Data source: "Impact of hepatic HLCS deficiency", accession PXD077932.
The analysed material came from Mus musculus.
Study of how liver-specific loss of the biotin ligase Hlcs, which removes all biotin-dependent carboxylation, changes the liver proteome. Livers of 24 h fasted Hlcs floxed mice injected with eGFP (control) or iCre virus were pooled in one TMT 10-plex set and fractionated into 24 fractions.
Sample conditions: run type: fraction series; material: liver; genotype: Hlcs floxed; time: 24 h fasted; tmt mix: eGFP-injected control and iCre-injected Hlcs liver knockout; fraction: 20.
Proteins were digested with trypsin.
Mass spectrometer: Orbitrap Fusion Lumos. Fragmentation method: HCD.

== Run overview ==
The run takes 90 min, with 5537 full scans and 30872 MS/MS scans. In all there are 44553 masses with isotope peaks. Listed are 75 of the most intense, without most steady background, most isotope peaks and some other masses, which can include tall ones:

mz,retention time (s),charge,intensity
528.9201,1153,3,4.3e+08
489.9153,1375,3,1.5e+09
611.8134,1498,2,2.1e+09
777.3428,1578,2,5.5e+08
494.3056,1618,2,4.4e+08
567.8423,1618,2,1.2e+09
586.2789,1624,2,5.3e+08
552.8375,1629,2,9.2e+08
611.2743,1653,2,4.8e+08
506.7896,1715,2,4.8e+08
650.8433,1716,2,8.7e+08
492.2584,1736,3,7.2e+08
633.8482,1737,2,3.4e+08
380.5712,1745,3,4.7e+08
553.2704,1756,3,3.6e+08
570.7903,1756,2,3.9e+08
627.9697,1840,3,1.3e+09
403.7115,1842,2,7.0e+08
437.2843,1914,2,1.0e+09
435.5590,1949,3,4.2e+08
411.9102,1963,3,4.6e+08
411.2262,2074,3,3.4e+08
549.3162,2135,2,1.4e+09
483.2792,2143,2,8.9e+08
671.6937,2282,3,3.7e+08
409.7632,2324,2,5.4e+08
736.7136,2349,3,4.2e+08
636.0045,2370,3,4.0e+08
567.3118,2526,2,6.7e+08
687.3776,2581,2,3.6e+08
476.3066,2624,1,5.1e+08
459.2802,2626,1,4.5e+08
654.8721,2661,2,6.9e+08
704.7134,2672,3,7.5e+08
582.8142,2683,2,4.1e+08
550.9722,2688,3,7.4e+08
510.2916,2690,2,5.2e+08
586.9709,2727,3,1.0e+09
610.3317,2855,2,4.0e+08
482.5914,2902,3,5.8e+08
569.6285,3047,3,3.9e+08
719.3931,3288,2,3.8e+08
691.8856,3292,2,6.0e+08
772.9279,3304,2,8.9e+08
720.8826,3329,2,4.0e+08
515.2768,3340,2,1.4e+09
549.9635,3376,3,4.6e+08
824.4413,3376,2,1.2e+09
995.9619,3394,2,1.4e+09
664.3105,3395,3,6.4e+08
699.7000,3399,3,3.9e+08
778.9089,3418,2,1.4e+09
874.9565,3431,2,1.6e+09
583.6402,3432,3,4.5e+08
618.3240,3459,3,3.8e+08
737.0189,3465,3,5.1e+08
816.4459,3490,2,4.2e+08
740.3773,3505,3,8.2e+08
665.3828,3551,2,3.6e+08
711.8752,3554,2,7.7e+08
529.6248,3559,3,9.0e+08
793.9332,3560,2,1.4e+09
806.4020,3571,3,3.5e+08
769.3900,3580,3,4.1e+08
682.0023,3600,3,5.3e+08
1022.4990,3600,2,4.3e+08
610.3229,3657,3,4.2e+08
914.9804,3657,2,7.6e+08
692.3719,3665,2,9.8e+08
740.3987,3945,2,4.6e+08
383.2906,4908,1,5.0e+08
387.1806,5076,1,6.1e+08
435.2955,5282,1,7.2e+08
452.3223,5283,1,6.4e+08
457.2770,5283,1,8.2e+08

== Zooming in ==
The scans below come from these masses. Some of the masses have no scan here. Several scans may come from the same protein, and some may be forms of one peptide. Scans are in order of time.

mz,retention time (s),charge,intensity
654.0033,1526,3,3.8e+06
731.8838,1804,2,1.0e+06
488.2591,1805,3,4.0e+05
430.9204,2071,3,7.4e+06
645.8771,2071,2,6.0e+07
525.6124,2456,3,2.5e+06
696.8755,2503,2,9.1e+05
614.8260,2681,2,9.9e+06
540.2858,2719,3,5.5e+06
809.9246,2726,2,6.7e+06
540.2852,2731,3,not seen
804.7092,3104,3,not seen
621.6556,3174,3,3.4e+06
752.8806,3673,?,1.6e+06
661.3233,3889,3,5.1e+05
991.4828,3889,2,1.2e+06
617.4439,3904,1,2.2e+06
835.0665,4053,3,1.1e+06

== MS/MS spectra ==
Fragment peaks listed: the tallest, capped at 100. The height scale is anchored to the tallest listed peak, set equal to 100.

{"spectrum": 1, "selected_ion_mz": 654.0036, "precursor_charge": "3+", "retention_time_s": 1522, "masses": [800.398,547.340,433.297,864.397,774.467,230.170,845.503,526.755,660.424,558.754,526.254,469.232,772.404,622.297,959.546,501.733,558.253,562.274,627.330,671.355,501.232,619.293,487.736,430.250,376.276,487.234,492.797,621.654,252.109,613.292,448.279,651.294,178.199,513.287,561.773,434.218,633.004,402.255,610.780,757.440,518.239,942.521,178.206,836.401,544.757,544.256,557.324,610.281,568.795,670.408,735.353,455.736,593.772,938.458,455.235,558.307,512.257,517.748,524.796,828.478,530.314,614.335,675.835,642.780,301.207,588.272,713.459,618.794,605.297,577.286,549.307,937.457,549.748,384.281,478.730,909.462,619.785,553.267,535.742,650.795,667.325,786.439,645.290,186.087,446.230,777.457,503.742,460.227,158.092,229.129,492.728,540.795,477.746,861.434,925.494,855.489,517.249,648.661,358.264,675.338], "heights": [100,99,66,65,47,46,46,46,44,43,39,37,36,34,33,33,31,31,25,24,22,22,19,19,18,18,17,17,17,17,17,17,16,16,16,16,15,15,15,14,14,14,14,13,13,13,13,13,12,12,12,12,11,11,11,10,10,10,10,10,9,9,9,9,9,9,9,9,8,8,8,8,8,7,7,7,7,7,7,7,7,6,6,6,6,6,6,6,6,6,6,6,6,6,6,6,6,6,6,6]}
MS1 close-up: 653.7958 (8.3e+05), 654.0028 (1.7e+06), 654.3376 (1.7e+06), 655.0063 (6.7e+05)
Leading candidate: [TMT6plex]-AEM[Oxidation]TGEHNANLNGK[TMT6plex]
Estimated confidence: confident
Source protein: Apolipoprotein B-100 (Apob, E9Q414)
Fragment ions: cleaved tag (230.170), b_1 (301.207), y_1-H2O (358.264), y_1 (376.276), a_2 (402.255), b_2 (430.250), y_2 (433.297), b_7++ (501.232), b_3-CH4SO (513.287), y_3-NH3 (530.314), y_3 (547.340), b_8++ (558.253), b_8++ 13C (558.754), b_3 (577.286), b_9++ (593.772), b_4-CH4SO (614.335), b_10++ (650.795), y_4 (660.424), b_5-CH4SO (671.355), b_5 (735.353), y_5-NH3 (757.440), y_5 (774.467), b_6-CH4SO (800.398), y_6-NH3 (828.478), a_6 (836.401), y_6 (845.503), b_6 (864.397), b_7-CH4SO (937.457), y_7-NH3 (942.521), y_7 (959.546)

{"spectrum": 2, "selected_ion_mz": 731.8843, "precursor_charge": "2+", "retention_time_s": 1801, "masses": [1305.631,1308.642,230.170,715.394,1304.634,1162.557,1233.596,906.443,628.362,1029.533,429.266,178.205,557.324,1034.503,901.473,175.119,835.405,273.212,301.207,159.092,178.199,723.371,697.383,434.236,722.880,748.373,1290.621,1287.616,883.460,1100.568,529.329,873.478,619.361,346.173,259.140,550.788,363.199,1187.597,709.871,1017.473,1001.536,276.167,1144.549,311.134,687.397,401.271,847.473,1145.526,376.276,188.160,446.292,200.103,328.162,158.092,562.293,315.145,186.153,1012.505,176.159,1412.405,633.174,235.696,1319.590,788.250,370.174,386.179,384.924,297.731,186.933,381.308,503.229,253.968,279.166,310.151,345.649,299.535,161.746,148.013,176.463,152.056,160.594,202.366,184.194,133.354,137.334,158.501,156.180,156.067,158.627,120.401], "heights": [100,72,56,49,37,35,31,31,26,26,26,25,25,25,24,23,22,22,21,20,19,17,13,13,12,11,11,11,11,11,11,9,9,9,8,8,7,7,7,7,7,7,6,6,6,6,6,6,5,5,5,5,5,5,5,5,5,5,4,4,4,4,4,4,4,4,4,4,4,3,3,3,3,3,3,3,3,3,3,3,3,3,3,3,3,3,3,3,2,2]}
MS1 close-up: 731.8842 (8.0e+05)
Leading candidate: [TMT6plex]-AQQASWQASTR
Estimated confidence: confident
Source protein: Apolipoprotein B-100 (Apob, E9Q414)
Fragment ions: y_1-NH3 (158.092), immonium W (159.092), y_1 (175.119), internal QA (200.103), cleaved tag (230.170), y_2-NH3 (259.140), a_1 (273.212), y_2 (276.167), b_1 (301.207), internal WQ (315.145), internal QQA (328.162), y_3-NH3 (346.173), y_3 (363.199), internal WQA (386.179), a_2 (401.271), b_2 (429.266), y_4 (434.236), a_3 (529.329), b_3 (557.324), y_5 (562.293), b_4 (628.362), a_5 (687.397), b_5-H2O (697.383), b_5 (715.394), precursor-H2O++ (722.880), precursor-NH3++ (723.371), y_6 (748.373), y_7 (835.405), a_6 (873.478), b_6-H2O (883.460), b_6 (901.473), y_8 (906.443), a_7 (1001.536), b_7-NH3 (1012.505), y_9-NH3 (1017.473), b_7 (1029.533), y_9 (1034.503), b_8 (1100.568), y_10-H2O (1144.549), y_10-NH3 (1145.526), y_10 (1162.557), b_9 (1187.597)

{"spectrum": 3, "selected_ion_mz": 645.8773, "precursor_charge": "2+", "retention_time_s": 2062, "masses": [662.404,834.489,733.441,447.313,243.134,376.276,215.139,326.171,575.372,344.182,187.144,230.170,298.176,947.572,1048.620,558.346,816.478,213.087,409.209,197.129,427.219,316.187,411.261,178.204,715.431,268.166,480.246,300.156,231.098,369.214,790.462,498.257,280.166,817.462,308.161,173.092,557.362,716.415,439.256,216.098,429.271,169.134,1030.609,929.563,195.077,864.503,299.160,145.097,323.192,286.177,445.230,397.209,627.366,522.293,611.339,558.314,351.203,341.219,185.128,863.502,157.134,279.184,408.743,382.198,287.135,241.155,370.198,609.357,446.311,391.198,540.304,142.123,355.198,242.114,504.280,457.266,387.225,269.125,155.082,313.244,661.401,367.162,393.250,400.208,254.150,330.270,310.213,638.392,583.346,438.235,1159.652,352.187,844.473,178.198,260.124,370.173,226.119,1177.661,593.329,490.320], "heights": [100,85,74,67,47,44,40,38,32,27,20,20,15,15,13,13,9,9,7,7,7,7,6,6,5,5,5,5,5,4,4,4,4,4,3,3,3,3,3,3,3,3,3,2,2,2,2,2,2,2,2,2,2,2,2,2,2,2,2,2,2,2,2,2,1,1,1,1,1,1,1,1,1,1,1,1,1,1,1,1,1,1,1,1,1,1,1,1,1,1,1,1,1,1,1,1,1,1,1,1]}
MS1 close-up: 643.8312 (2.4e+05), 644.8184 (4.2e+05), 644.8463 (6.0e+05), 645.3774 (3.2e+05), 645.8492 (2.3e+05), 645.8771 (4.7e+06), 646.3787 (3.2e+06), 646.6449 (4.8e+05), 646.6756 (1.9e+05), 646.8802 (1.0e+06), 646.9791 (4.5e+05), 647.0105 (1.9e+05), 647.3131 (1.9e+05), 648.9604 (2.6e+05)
Leading candidate: LETLTASQAK[TMT6plex]
Estimated confidence: confident
Source protein: Acyl-CoA-binding domain-containing protein 5 (Acbd5, Q5XG73)
Fragment ions: internal TA-CO (145.097), internal TA-H2O (155.082), internal TA (173.092), internal ET-H2O (213.087), a_2 (215.139), internal SQ (216.098), cleaved tag (230.170), internal ET (231.098), internal TAS-H2O (242.114), b_2 (243.134), internal TAS (260.124), internal LTA-H2O (268.166), internal ASQ-H2O (269.125), internal LTA (286.177), internal ASQ (287.135), a_3 (316.187), b_3-H2O (326.171), b_3 (344.182), y_1 (376.276), internal TLTA (387.225), y_6-H2O++ (408.743), a_4 (429.271), b_4-H2O (439.256), internal ETLT (445.230), y_2 (447.313), b_4 (457.266), b_5-H2O (540.304), y_3-H2O (557.362), b_5 (558.314), y_3-NH3 (558.346), y_3 (575.372), b_6-H2O (611.339), y_4 (662.404), y_5-H2O (715.431), y_5-NH3 (716.415), y_5 (733.441), y_6-H2O (816.478), y_6-NH3 (817.462), y_6 (834.489), y_7-H2O (929.563), y_7 (947.572), y_8-H2O (1030.609), y_8 (1048.620), y_9-H2O (1159.652), y_9 (1177.661)

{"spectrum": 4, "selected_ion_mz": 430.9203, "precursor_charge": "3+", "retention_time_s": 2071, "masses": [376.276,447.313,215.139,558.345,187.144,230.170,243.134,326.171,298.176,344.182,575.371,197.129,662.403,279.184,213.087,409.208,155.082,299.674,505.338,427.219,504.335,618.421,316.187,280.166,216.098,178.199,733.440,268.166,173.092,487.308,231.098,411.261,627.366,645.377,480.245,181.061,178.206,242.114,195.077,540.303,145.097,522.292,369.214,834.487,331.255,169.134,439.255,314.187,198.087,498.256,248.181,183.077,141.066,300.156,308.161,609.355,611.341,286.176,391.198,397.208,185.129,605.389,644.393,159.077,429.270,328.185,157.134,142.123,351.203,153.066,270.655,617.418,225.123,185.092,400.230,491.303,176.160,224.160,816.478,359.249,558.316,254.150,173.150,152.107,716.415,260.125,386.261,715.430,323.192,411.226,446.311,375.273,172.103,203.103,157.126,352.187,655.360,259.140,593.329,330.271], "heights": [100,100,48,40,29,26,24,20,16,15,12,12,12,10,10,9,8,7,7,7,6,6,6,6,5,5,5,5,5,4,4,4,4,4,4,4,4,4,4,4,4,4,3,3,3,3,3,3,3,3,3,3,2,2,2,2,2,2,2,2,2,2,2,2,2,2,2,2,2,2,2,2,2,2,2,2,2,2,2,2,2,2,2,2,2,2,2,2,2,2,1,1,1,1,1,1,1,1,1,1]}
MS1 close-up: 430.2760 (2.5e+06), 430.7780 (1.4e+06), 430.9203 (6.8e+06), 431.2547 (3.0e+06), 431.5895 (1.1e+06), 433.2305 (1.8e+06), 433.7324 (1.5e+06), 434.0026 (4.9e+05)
The same neutral mass as scan 3, at another charge and at about the same time. The peaks in common include scan 3's b_3, b_5, y_1, y_2, y_3, y_4, y_5 and y_6.
Leading candidate: LETLTASQAK[TMT6plex]
Estimated confidence: confident
Source protein: Acyl-CoA-binding domain-containing protein 5 (Acbd5, Q5XG73)
Fragment ions: internal AS-H2O (141.066), internal TA-CO (145.097), internal TA-H2O (155.082), internal AS (159.077), internal TA (173.092), internal SQ-H2O (198.087), internal ET-CO (203.103), internal ET-H2O (213.087), a_2 (215.139), internal SQ (216.098), y_2++ (224.160), b_2-H2O (225.123), cleaved tag (230.170), internal ET (231.098), internal TAS-H2O (242.114), b_2 (243.134), internal TAS (260.125), internal LTA-H2O (268.166), internal LTA (286.176), a_3 (316.187), y_4-NH3++ (323.192), b_3-H2O (326.171), b_3 (344.182), y_1-NH3 (359.249), y_1 (376.276), b_4-H2O (439.255), y_2 (447.313), b_5-H2O (540.303), b_5 (558.316), y_3-NH3 (558.345), y_3 (575.371), b_6-H2O (611.341), y_4-H2O (644.393), y_4-NH3 (645.377), y_4 (662.403), y_5-H2O (715.430), y_5-NH3 (716.415), y_5 (733.440), y_6-H2O (816.478), y_6 (834.487)

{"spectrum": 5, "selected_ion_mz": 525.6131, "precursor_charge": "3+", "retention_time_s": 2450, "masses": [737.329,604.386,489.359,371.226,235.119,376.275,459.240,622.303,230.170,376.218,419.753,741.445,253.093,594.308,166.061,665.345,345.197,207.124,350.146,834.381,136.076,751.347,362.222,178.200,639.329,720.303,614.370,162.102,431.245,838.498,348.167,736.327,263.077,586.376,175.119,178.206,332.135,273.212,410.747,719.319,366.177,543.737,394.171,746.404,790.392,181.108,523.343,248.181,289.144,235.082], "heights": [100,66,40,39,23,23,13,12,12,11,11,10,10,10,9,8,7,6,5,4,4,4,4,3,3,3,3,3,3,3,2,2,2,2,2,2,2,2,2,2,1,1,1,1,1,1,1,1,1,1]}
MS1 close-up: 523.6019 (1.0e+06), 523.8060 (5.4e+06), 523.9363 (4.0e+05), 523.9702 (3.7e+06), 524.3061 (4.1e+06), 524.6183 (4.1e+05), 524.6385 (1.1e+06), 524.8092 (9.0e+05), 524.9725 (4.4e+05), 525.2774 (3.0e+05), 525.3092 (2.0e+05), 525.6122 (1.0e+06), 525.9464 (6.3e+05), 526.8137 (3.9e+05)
Leading candidate: [TMT6plex]-DNYDPHDLK[TMT6plex]
Estimated confidence: confident
Source protein: Apolipoprotein B-100 (Apob, E9Q414)
Fragment ions: immonium Y (136.076), internal PH-CO (207.124), cleaved tag (230.170), internal PH (235.119), internal HD (253.093), b_1 (345.197), internal DPH (350.146), y_4-H2O++ (362.222), internal HDL (366.177), y_4++ (371.226), y_1 (376.275), y_5-H2O++ (410.747), y_5++ (419.753), a_2 (431.245), b_2 (459.240), y_2 (489.359), b_7++ (543.737), y_3-H2O (586.376), a_3 (594.308), y_3 (604.386), b_3 (622.303), b_4-H2O (719.319), b_4-NH3 (720.303), b_4 (737.329), y_4 (741.445), b_5 (834.381), y_5 (838.498)

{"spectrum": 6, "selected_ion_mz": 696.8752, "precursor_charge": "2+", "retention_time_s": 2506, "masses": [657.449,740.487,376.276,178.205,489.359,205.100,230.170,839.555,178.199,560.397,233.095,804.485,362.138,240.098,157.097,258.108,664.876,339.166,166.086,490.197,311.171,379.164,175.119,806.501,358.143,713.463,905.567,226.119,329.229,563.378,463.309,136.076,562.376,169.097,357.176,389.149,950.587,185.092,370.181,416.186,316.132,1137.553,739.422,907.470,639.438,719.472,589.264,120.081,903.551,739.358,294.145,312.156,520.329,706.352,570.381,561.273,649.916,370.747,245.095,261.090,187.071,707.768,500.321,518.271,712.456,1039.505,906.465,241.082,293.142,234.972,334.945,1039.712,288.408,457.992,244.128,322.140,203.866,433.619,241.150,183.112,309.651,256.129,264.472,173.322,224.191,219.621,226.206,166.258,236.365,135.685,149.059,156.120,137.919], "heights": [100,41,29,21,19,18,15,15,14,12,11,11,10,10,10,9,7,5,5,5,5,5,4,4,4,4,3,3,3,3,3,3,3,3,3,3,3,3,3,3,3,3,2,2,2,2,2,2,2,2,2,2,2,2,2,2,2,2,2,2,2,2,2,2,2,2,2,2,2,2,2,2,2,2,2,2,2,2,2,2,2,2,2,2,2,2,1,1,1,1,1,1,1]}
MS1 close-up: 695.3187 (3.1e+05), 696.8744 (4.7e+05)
Leading candidate: TMEQVM[Oxidation]PALK[TMT6plex]
Estimated confidence: confident
Source protein: Apolipoprotein B-100 (Apob, E9Q414)
Fragment ions: internal PA (169.097), a_2 (205.100), cleaved tag (230.170), b_2 (233.095), internal EQ-H2O (240.098), internal M[Oxidation]P (245.095), internal EQ (258.108), internal ME (261.090), internal M[Oxidation]PA (316.132), internal EQV-H2O (339.166), internal EQV (357.176), b_3 (362.138), y_1 (376.276), internal MEQ (389.149), y_2 (489.359), b_4 (490.197), y_3 (560.397), a_5 (561.273), b_5 (589.264), y_4-H2O (639.438), y_4 (657.449), precursor-CH4SO++ (664.876), y_5-CH4SO (740.487), y_5 (804.485), y_6-CH4SO (839.555), y_6 (903.551)

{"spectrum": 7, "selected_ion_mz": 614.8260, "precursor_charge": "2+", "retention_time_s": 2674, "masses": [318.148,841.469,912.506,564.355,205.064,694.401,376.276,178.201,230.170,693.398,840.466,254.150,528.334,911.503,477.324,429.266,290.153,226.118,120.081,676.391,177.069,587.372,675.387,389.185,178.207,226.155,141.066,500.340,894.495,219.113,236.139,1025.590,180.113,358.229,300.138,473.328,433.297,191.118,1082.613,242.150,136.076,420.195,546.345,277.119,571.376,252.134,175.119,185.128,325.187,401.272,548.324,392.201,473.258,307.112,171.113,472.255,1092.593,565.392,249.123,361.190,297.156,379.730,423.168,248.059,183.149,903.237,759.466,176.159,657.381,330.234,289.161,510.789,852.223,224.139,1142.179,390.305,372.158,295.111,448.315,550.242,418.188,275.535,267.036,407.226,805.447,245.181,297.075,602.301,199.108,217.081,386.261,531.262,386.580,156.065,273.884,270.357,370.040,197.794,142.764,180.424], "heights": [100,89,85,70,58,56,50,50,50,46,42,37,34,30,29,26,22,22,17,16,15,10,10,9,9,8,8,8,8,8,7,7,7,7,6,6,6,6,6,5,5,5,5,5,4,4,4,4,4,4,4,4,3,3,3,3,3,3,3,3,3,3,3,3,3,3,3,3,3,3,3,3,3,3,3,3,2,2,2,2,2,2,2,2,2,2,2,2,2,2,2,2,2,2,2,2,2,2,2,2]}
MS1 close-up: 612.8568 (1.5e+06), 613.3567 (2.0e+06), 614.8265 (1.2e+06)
Leading candidate: M[Oxidation]GLAFESTK[TMT6plex]
Estimated confidence: confident
Source protein: Apolipoprotein B-100 (Apob, E9Q414)
Fragment ions: immonium F (120.081), b_2-CH4SO (141.066), internal GL (171.113), a_2 (177.069), internal LA (185.128), internal AF-CO (191.118), b_2 (205.064), internal ES (217.081), internal AF (219.113), cleaved tag (230.170), internal GLA (242.150), internal FE-CO (249.123), b_3-CH4SO (254.150), internal FE (277.119), a_3 (290.153), b_3-H2O (300.138), b_3 (318.148), b_4-CH4SO (325.187), a_4 (361.190), y_1 (376.276), b_4 (389.185), b_5-CH4SO (472.255), y_2 (477.324), y_3-H2O (546.345), y_3 (564.355), y_4-H2O (675.387), y_4 (693.398), y_5 (840.466), y_6 (911.503)

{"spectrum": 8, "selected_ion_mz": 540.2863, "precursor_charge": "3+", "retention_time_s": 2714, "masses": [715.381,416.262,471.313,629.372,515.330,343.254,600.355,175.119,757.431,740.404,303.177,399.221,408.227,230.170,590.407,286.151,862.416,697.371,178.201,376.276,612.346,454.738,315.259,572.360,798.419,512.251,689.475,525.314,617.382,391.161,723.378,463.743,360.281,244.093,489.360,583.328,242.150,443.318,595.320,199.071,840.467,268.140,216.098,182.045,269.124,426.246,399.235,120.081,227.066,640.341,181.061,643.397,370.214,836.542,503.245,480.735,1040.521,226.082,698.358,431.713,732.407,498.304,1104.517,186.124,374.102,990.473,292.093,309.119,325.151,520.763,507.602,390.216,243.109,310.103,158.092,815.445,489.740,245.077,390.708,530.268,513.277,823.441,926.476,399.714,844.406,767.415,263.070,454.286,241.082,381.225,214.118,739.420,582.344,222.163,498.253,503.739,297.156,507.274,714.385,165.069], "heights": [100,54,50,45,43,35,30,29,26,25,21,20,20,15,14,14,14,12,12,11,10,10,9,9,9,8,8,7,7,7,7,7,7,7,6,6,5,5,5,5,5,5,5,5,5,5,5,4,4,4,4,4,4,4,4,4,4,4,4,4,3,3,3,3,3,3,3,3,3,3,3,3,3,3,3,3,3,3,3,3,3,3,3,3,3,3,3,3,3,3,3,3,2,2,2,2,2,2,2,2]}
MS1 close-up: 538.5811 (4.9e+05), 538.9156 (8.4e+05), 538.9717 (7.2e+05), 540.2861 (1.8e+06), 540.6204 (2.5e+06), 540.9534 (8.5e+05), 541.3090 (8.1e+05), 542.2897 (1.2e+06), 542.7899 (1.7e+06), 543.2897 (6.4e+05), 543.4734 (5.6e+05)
Leading candidate: [TMT6plex]-LQEDM[Oxidation]QNVLQR
Estimated confidence: confident
Source protein: Acyl-CoA-binding domain-containing protein 5 (Acbd5, Q5XG73)
Fragment ions: y_1-NH3 (158.092), y_1 (175.119), internal NV-CO (186.124), internal NV (214.118), internal ED-H2O (227.066), cleaved tag (230.170), internal LQ (242.150), internal QN (243.109), internal ED (245.077), internal DM[Oxidation] (263.070), y_2-NH3 (286.151), y_2 (303.177), a_1 (315.259), b_1 (343.254), y_3-NH3 (399.235), y_3 (416.262), a_2 (443.318), b_2-NH3 (454.286), b_2 (471.313), y_4-NH3 (498.304), y_4 (515.330), a_3 (572.360), b_3-H2O (582.344), b_3-NH3 (583.328), b_3 (600.355), y_5-NH3 (612.346), y_5 (629.372), b_4-H2O (697.371), b_4-NH3 (698.358), b_4 (715.381), y_6-NH3 (740.404), y_6 (757.431), b_5-CH4SO (798.419), y_7-CH4SO (840.467), b_5-H2O (844.406), b_5 (862.416), b_6-CH4SO (926.476), b_6 (990.473), b_7-CH4SO (1040.521), b_7 (1104.517)

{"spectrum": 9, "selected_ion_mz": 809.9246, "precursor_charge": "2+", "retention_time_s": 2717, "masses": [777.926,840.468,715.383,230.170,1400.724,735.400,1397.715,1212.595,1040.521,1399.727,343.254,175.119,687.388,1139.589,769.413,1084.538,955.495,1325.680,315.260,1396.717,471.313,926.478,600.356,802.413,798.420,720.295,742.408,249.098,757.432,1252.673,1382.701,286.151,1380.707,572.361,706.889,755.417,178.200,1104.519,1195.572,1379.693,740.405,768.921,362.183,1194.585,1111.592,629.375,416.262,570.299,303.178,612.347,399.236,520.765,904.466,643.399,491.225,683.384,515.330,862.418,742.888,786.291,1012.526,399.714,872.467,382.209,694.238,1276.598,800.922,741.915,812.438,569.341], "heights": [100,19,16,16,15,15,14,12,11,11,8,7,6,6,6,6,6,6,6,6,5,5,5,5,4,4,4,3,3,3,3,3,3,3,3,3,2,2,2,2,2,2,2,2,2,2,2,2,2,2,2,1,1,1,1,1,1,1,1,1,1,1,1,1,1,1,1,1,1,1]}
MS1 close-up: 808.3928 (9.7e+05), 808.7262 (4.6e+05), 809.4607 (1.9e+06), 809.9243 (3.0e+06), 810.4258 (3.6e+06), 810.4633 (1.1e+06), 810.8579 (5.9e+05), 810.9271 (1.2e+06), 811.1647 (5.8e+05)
Same neutral mass as scan 8, at another charge and at about the same time. The peaks in common include scan 8's b_5, b_7, y_1, y_2, y_3, y_4, y_5 and y_6.
Leading candidate: [TMT6plex]-LQEDM[Oxidation]QNVLQR
Estimated confidence: confident
Source protein: Acyl-CoA-binding domain-containing protein 5 (Acbd5, Q5XG73)
Fragment ions: y_1 (175.119), cleaved tag (230.170), y_2-NH3 (286.151), y_2 (303.178), a_1 (315.260), b_1 (343.254), y_3-NH3 (399.236), y_3 (416.262), b_2 (471.313), y_4 (515.330), a_3 (572.361), b_3 (600.356), y_5-NH3 (612.347), y_5 (629.375), a_4 (687.388), b_4 (715.383), y_6-NH3 (740.405), y_6 (757.432), precursor-CH4SO++ (777.926), b_5-CH4SO (798.420), precursor-H2O++ (800.922), y_7-CH4SO (840.468), b_5 (862.418), y_7 (904.466), b_6-CH4SO (926.478), y_8-CH4SO (955.495), b_7-CH4SO (1040.521), y_9-CH4SO (1084.538), b_7 (1104.519), b_8-CH4SO (1139.589), y_10-CH4SO (1212.595), b_9-CH4SO (1252.673), y_10 (1276.598)

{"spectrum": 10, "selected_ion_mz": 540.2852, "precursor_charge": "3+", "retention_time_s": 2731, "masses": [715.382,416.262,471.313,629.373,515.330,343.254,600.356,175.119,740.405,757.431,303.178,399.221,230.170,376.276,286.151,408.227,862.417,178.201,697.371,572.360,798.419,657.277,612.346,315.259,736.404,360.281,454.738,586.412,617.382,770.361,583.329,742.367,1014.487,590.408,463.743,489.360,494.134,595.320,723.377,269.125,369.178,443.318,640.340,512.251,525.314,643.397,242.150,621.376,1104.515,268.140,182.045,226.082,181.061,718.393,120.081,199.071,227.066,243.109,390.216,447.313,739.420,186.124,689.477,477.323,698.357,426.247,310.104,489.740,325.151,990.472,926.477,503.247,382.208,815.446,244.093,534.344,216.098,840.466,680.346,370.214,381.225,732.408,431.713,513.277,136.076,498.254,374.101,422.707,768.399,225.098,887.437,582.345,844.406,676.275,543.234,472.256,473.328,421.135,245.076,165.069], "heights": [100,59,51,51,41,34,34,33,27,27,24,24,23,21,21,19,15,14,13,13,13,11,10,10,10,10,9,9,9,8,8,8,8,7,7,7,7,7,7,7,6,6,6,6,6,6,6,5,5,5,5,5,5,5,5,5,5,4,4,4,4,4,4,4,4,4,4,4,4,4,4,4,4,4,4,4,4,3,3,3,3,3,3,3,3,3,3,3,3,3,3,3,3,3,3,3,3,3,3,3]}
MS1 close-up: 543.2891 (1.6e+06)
The same neutral mass as scan 9, in a different charge state and at about the same time. Shared peaks include that scan's b_5, b_7, y_1, y_2, y_3, y_4, y_5 and y_6.
Leading candidate: [TMT6plex]-LQEDM[Oxidation]QNVLQR
Estimated confidence: confident
Source protein: Acyl-CoA-binding domain-containing protein 5 (Acbd5, Q5XG73)
Fragment ions: y_1 (175.119), internal ED-H2O (227.066), cleaved tag (230.170), internal LQ (242.150), internal QN (243.109), internal ED (245.076), y_2-NH3 (286.151), y_2 (303.178), a_1 (315.259), b_1 (343.254), y_3 (416.262), a_2 (443.318), b_2 (471.313), y_4 (515.330), a_3 (572.360), b_3-H2O (582.345), b_3-NH3 (583.329), b_3 (600.356), y_5-NH3 (612.346), y_5 (629.373), b_4-H2O (697.371), b_4-NH3 (698.357), b_4 (715.382), y_6-NH3 (740.405), y_6 (757.431), b_5-CH4SO (798.419), y_7-CH4SO (840.466), b_5-H2O (844.406), b_5 (862.417), y_7-NH3 (887.437), b_6-CH4SO (926.477), b_6 (990.472), b_7 (1104.515)

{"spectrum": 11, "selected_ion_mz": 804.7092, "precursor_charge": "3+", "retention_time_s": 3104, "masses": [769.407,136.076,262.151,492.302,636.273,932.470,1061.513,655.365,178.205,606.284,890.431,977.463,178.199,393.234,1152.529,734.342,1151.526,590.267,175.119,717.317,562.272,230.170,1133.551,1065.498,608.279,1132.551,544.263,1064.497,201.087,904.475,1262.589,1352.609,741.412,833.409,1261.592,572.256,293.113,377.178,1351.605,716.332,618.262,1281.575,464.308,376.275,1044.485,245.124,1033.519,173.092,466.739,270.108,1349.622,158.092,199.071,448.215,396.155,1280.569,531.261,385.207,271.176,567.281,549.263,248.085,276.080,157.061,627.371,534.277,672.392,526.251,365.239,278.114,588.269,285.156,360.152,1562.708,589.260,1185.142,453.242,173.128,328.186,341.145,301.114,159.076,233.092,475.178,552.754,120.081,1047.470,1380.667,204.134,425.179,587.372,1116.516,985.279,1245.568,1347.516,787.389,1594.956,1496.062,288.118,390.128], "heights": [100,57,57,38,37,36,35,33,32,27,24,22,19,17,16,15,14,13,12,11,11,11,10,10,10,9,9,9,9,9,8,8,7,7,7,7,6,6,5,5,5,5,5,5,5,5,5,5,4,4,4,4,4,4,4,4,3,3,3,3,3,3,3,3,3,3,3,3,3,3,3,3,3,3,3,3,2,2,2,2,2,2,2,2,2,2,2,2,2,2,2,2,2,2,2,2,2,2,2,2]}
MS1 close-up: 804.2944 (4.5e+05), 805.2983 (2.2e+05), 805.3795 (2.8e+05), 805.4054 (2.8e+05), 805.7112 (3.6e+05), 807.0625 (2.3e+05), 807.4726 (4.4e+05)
Leading candidate: [TMT6plex]-YVYNYEAESSSGVQGTADSR
Estimated confidence: confident
Source protein: Apolipoprotein B-100 (Apob, E9Q414)
Fragment ions: immonium Y (136.076), y_1-NH3 (158.092), internal GT (159.076), internal TA (173.092), y_1 (175.119), internal EA (201.087), cleaved tag (230.170), y_2-NH3 (245.124), y_2 (262.151), internal AES-H2O (270.108), internal YN (278.114), internal GVQ (285.156), internal AES (288.118), internal YE (293.113), y_3-NH3 (360.152), a_1 (365.239), y_3 (377.178), b_1 (393.234), y_4 (448.215), a_2 (464.308), b_2 (492.302), y_5 (549.263), y_6-H2O (588.269), y_6-NH3 (589.260), y_6 (606.284), a_3 (627.371), b_3 (655.365), y_7-H2O (716.332), y_7-NH3 (717.317), y_7 (734.342), a_4 (741.412), b_4 (769.407), y_8 (833.409), y_9 (890.431), a_5 (904.475), b_5 (932.470), y_10 (977.463), a_6 (1033.519), b_6-NH3 (1044.485), y_11-NH3 (1047.470), b_6 (1061.513), y_11 (1064.497), y_11 13C (1065.498), b_7 (1132.551), b_7 13C (1133.551), y_12 (1151.526), y_12 13C (1152.529), b_8 (1261.592), b_8 13C (1262.589), y_13 (1280.569), y_13 13C (1281.575), y_14 (1351.605), y_14 13C (1352.609)

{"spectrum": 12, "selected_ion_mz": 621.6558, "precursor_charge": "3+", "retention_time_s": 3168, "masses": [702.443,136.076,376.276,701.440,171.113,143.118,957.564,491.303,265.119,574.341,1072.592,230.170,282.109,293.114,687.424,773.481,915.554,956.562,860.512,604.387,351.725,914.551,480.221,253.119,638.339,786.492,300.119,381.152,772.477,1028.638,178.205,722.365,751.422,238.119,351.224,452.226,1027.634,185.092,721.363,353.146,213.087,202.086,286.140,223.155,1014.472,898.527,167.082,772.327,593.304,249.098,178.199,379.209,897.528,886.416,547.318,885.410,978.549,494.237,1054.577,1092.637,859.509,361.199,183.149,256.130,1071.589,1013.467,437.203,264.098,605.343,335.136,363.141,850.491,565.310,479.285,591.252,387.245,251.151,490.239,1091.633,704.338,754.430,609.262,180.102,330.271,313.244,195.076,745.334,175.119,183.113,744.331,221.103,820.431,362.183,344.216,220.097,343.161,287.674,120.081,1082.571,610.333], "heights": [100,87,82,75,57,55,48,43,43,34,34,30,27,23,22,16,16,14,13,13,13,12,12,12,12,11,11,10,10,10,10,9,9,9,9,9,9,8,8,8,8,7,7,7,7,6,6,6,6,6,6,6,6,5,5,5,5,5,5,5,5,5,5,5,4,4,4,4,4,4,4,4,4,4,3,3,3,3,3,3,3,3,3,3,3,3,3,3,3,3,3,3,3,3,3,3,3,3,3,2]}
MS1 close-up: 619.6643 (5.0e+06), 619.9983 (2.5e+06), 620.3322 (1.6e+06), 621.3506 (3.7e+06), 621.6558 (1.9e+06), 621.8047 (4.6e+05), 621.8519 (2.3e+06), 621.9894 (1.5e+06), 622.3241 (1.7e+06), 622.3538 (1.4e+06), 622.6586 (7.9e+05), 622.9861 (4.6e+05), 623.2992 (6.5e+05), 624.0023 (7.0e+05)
Leading candidate: YEVDQHIQVLM[Oxidation]DK[TMT6plex]
Estimated confidence: confident
Source protein: Apolipoprotein B-100 (Apob, E9Q414)
Fragment ions: immonium Y (136.076), cleaved tag (230.170), a_2 (265.119), b_2 (293.114), internal VDQ (343.161), y_1 (376.276), internal QHI (379.209), internal DQH (381.152), internal VDQH (480.221), y_2 (491.303), internal DQHI (494.237), y_3-CH4SO (574.341), y_3 (638.339), y_4-CH4SO (687.424), a_6 (744.331), y_4 (751.422), b_6 (772.327), y_5-CH4SO (786.492), y_5 (850.491), b_7 (885.410), b_7 13C (886.416), y_6-CH4SO (914.551), y_6 (978.549), b_8 (1013.467), y_7-CH4SO (1027.634), y_7-CH4SO 13C (1028.638), y_7 (1091.633)

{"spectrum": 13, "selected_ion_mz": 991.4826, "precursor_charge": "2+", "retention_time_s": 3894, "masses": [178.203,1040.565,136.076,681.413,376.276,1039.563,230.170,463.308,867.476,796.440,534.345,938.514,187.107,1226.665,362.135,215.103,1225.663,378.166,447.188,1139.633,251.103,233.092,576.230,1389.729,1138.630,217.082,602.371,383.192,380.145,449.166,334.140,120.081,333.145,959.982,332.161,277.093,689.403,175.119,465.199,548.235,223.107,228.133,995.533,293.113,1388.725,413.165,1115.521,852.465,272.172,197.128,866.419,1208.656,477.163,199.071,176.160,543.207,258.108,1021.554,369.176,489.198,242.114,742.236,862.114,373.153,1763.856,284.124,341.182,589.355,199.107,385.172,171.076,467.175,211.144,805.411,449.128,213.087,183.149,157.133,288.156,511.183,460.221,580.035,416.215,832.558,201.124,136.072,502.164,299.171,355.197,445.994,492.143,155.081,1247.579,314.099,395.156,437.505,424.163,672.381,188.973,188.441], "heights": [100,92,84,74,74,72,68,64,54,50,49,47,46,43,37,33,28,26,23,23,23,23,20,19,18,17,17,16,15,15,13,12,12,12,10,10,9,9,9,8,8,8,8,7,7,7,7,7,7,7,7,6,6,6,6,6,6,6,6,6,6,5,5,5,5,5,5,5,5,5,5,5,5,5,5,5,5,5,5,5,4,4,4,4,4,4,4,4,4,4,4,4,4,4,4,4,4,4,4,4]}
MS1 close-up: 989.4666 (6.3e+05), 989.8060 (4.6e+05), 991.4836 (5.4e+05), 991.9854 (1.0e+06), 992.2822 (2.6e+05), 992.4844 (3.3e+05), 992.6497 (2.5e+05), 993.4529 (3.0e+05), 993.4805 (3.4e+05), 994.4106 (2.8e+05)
Leading candidate: DVYSEYSVTAADFASK[TMT6plex]
Estimated confidence: confident
Source protein: Apolipoprotein B-100 (Apob, E9Q414)
Fragment ions: immonium F (120.081), immonium Y (136.076), a_2 (187.107), internal SE-H2O (199.071), internal VT (201.124), b_2 (215.103), internal SE (217.082), internal YS-CO (223.107), cleaved tag (230.170), internal YS-H2O (233.092), internal YS (251.103), internal AAD (258.108), internal SVT (288.156), internal EY (293.113), internal ADF (334.140), internal YSE-H2O (362.135), y_1 (376.276), b_3 (378.166), internal YSE (380.145), b_4-H2O (447.188), y_2 (463.308), b_4 (465.199), internal SEYS (467.175), y_3 (534.345), internal YSEY (543.207), b_5-H2O (576.230), y_4 (681.413), y_5 (796.440), y_6 (867.476), y_7 (938.514), y_8-H2O (1021.554), y_8 (1039.563), y_8 13C (1040.565), y_9 (1138.630), y_9 13C (1139.633), y_10 (1225.663), y_11 (1388.725)

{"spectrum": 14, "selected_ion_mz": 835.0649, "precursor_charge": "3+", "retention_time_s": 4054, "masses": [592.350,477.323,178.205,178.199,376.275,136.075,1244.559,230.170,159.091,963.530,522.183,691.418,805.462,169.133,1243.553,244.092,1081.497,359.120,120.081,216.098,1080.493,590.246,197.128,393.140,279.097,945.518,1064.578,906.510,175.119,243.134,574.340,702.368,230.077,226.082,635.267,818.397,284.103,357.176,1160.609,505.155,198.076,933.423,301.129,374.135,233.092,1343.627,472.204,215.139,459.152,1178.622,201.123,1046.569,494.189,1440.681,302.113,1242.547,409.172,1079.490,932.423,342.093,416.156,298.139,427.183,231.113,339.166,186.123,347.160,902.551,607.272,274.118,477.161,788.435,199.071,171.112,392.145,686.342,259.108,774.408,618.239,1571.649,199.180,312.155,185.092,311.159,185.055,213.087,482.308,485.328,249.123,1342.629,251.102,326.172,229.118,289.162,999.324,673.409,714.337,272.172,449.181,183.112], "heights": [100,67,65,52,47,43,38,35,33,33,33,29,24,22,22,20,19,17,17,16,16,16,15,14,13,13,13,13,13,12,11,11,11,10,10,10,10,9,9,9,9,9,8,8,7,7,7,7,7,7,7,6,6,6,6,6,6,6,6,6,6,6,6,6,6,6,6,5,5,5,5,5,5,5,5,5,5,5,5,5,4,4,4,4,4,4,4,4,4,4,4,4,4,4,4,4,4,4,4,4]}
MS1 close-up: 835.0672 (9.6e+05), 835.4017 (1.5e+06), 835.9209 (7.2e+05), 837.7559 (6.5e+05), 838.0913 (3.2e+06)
Leading candidate: YDNEIIEFDWNTGTNVDTK[TMT6plex]
Estimated confidence: confident
Source protein: Apolipoprotein B-100 (Apob, E9Q414)
Fragment ions: immonium F (120.081), immonium Y (136.075), immonium W (159.091), internal EI-CO (215.139), internal NT (216.098), internal NE-H2O (226.082), internal DN (230.077), cleaved tag (230.170), internal EI (243.134), internal NE (244.092), a_2 (251.102), internal DW-CO (274.118), b_2 (279.097), internal WN (301.129), internal DW (302.113), internal NEI-H2O (339.166), internal NEI (357.176), internal DNE (359.120), internal EFD-H2O (374.135), y_1 (376.275), internal EFD (392.145), b_3 (393.140), internal DWN (416.156), internal FDW (449.181), internal DNEI (472.204), y_2 (477.323), a_4 (494.189), b_4-NH3 (505.155), b_4 (522.183), y_3-H2O (574.340), y_3 (592.350), a_5 (607.272), b_5-NH3 (618.239), b_5 (635.267), y_4-H2O (673.409), y_4 (691.418), y_5-NH3 (788.435), y_5 (805.462), y_6 (906.510), y_7-H2O (945.518), y_7 (963.530), y_8-H2O (1046.569), y_8 (1064.578), y_9-H2O (1160.609), y_9 (1178.622)

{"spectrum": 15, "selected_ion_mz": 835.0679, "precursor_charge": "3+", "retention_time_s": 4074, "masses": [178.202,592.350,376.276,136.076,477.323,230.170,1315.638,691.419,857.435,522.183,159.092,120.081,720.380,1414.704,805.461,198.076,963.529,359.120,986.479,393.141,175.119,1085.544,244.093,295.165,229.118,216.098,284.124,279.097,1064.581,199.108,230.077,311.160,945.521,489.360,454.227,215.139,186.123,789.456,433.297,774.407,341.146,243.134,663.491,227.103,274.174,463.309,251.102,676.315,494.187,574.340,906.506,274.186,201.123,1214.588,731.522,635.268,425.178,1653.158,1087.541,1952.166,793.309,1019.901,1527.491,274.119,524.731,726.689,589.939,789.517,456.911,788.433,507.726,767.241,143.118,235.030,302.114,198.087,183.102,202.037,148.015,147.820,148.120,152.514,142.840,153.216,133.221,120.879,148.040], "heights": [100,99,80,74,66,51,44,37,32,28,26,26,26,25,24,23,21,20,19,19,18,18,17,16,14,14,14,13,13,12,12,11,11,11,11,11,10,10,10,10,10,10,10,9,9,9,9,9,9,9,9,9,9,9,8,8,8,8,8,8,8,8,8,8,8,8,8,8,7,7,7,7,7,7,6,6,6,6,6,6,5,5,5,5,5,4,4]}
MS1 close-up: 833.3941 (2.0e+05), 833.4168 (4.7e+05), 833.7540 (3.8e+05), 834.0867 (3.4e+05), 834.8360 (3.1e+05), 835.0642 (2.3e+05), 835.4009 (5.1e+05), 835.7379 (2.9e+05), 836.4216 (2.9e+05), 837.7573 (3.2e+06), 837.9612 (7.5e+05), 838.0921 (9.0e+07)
The same precursor as scan 14 and at about the same time. Recurring here: that scan's y_1, y_2, y_3, y_4, y_5, y_6, y_7 and y_8.
Leading candidate: YDNEIIEFDWNTGTNVDTK[TMT6plex]
Estimated confidence: confident
Source protein: Apolipoprotein B-100 (Apob, E9Q414)
Fragment ions: immonium F (120.081), immonium Y (136.076), immonium W (159.092), cleaved tag (230.170), a_2 (251.102), b_2 (279.097), internal DNE (359.120), y_1 (376.276), b_3 (393.141), y_2 (477.323), a_4 (494.187), b_4 (522.183), y_3-H2O (574.340), y_3 (592.350), b_5 (635.268), y_4 (691.419), y_5-NH3 (788.433), y_5 (805.461), y_6 (906.506), y_7-H2O (945.521), y_7 (963.529), y_8 (1064.581)

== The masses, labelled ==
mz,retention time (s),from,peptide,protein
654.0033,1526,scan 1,[TMT6plex]-AEM[Oxidation]TGEHNANLNGK[TMT6plex],Apob
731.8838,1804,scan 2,[TMT6plex]-AQQASWQASTR,Apob
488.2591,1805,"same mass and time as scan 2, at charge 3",[TMT6plex]-AQQASWQASTR,Apob
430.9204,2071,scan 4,LETLTASQAK[TMT6plex],Acbd5
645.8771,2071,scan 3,LETLTASQAK[TMT6plex],Acbd5
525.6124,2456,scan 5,[TMT6plex]-DNYDPHDLK[TMT6plex],Apob
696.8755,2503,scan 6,TMEQVM[Oxidation]PALK[TMT6plex],Apob
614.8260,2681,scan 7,M[Oxidation]GLAFESTK[TMT6plex],Apob
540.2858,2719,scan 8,[TMT6plex]-LQEDM[Oxidation]QNVLQR,Acbd5
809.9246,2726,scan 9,[TMT6plex]-LQEDM[Oxidation]QNVLQR,Acbd5
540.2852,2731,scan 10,[TMT6plex]-LQEDM[Oxidation]QNVLQR,Acbd5
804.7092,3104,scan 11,[TMT6plex]-YVYNYEAESSSGVQGTADSR,Apob
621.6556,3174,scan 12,YEVDQHIQVLM[Oxidation]DK[TMT6plex],Apob
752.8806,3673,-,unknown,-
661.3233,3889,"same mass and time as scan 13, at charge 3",DVYSEYSVTAADFASK[TMT6plex],Apob
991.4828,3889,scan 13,DVYSEYSVTAADFASK[TMT6plex],Apob
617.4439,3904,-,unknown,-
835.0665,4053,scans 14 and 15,YDNEIIEFDWNTGTNVDTK[TMT6plex],Apob

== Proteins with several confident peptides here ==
- Scans 1, 2, 5, 6, 7, 11, 12, 13, 14 and 15: 9 peptides of Apolipoprotein B-100 (Apob, E9Q414). These scans cover residues 52-71, 306-314, 498-507, 1169-1187, 2186-2194, 2347-2359, 3009-3022, 3076-3086 and 4360-4375 of its 4505 residues.
- Scans 3, 4, 8, 9 and 10: 2 peptides of Acyl-CoA-binding domain-containing protein 5 (Acbd5, Q5XG73). These scans cover residues 433-443 and 447-456 of its 508 residues.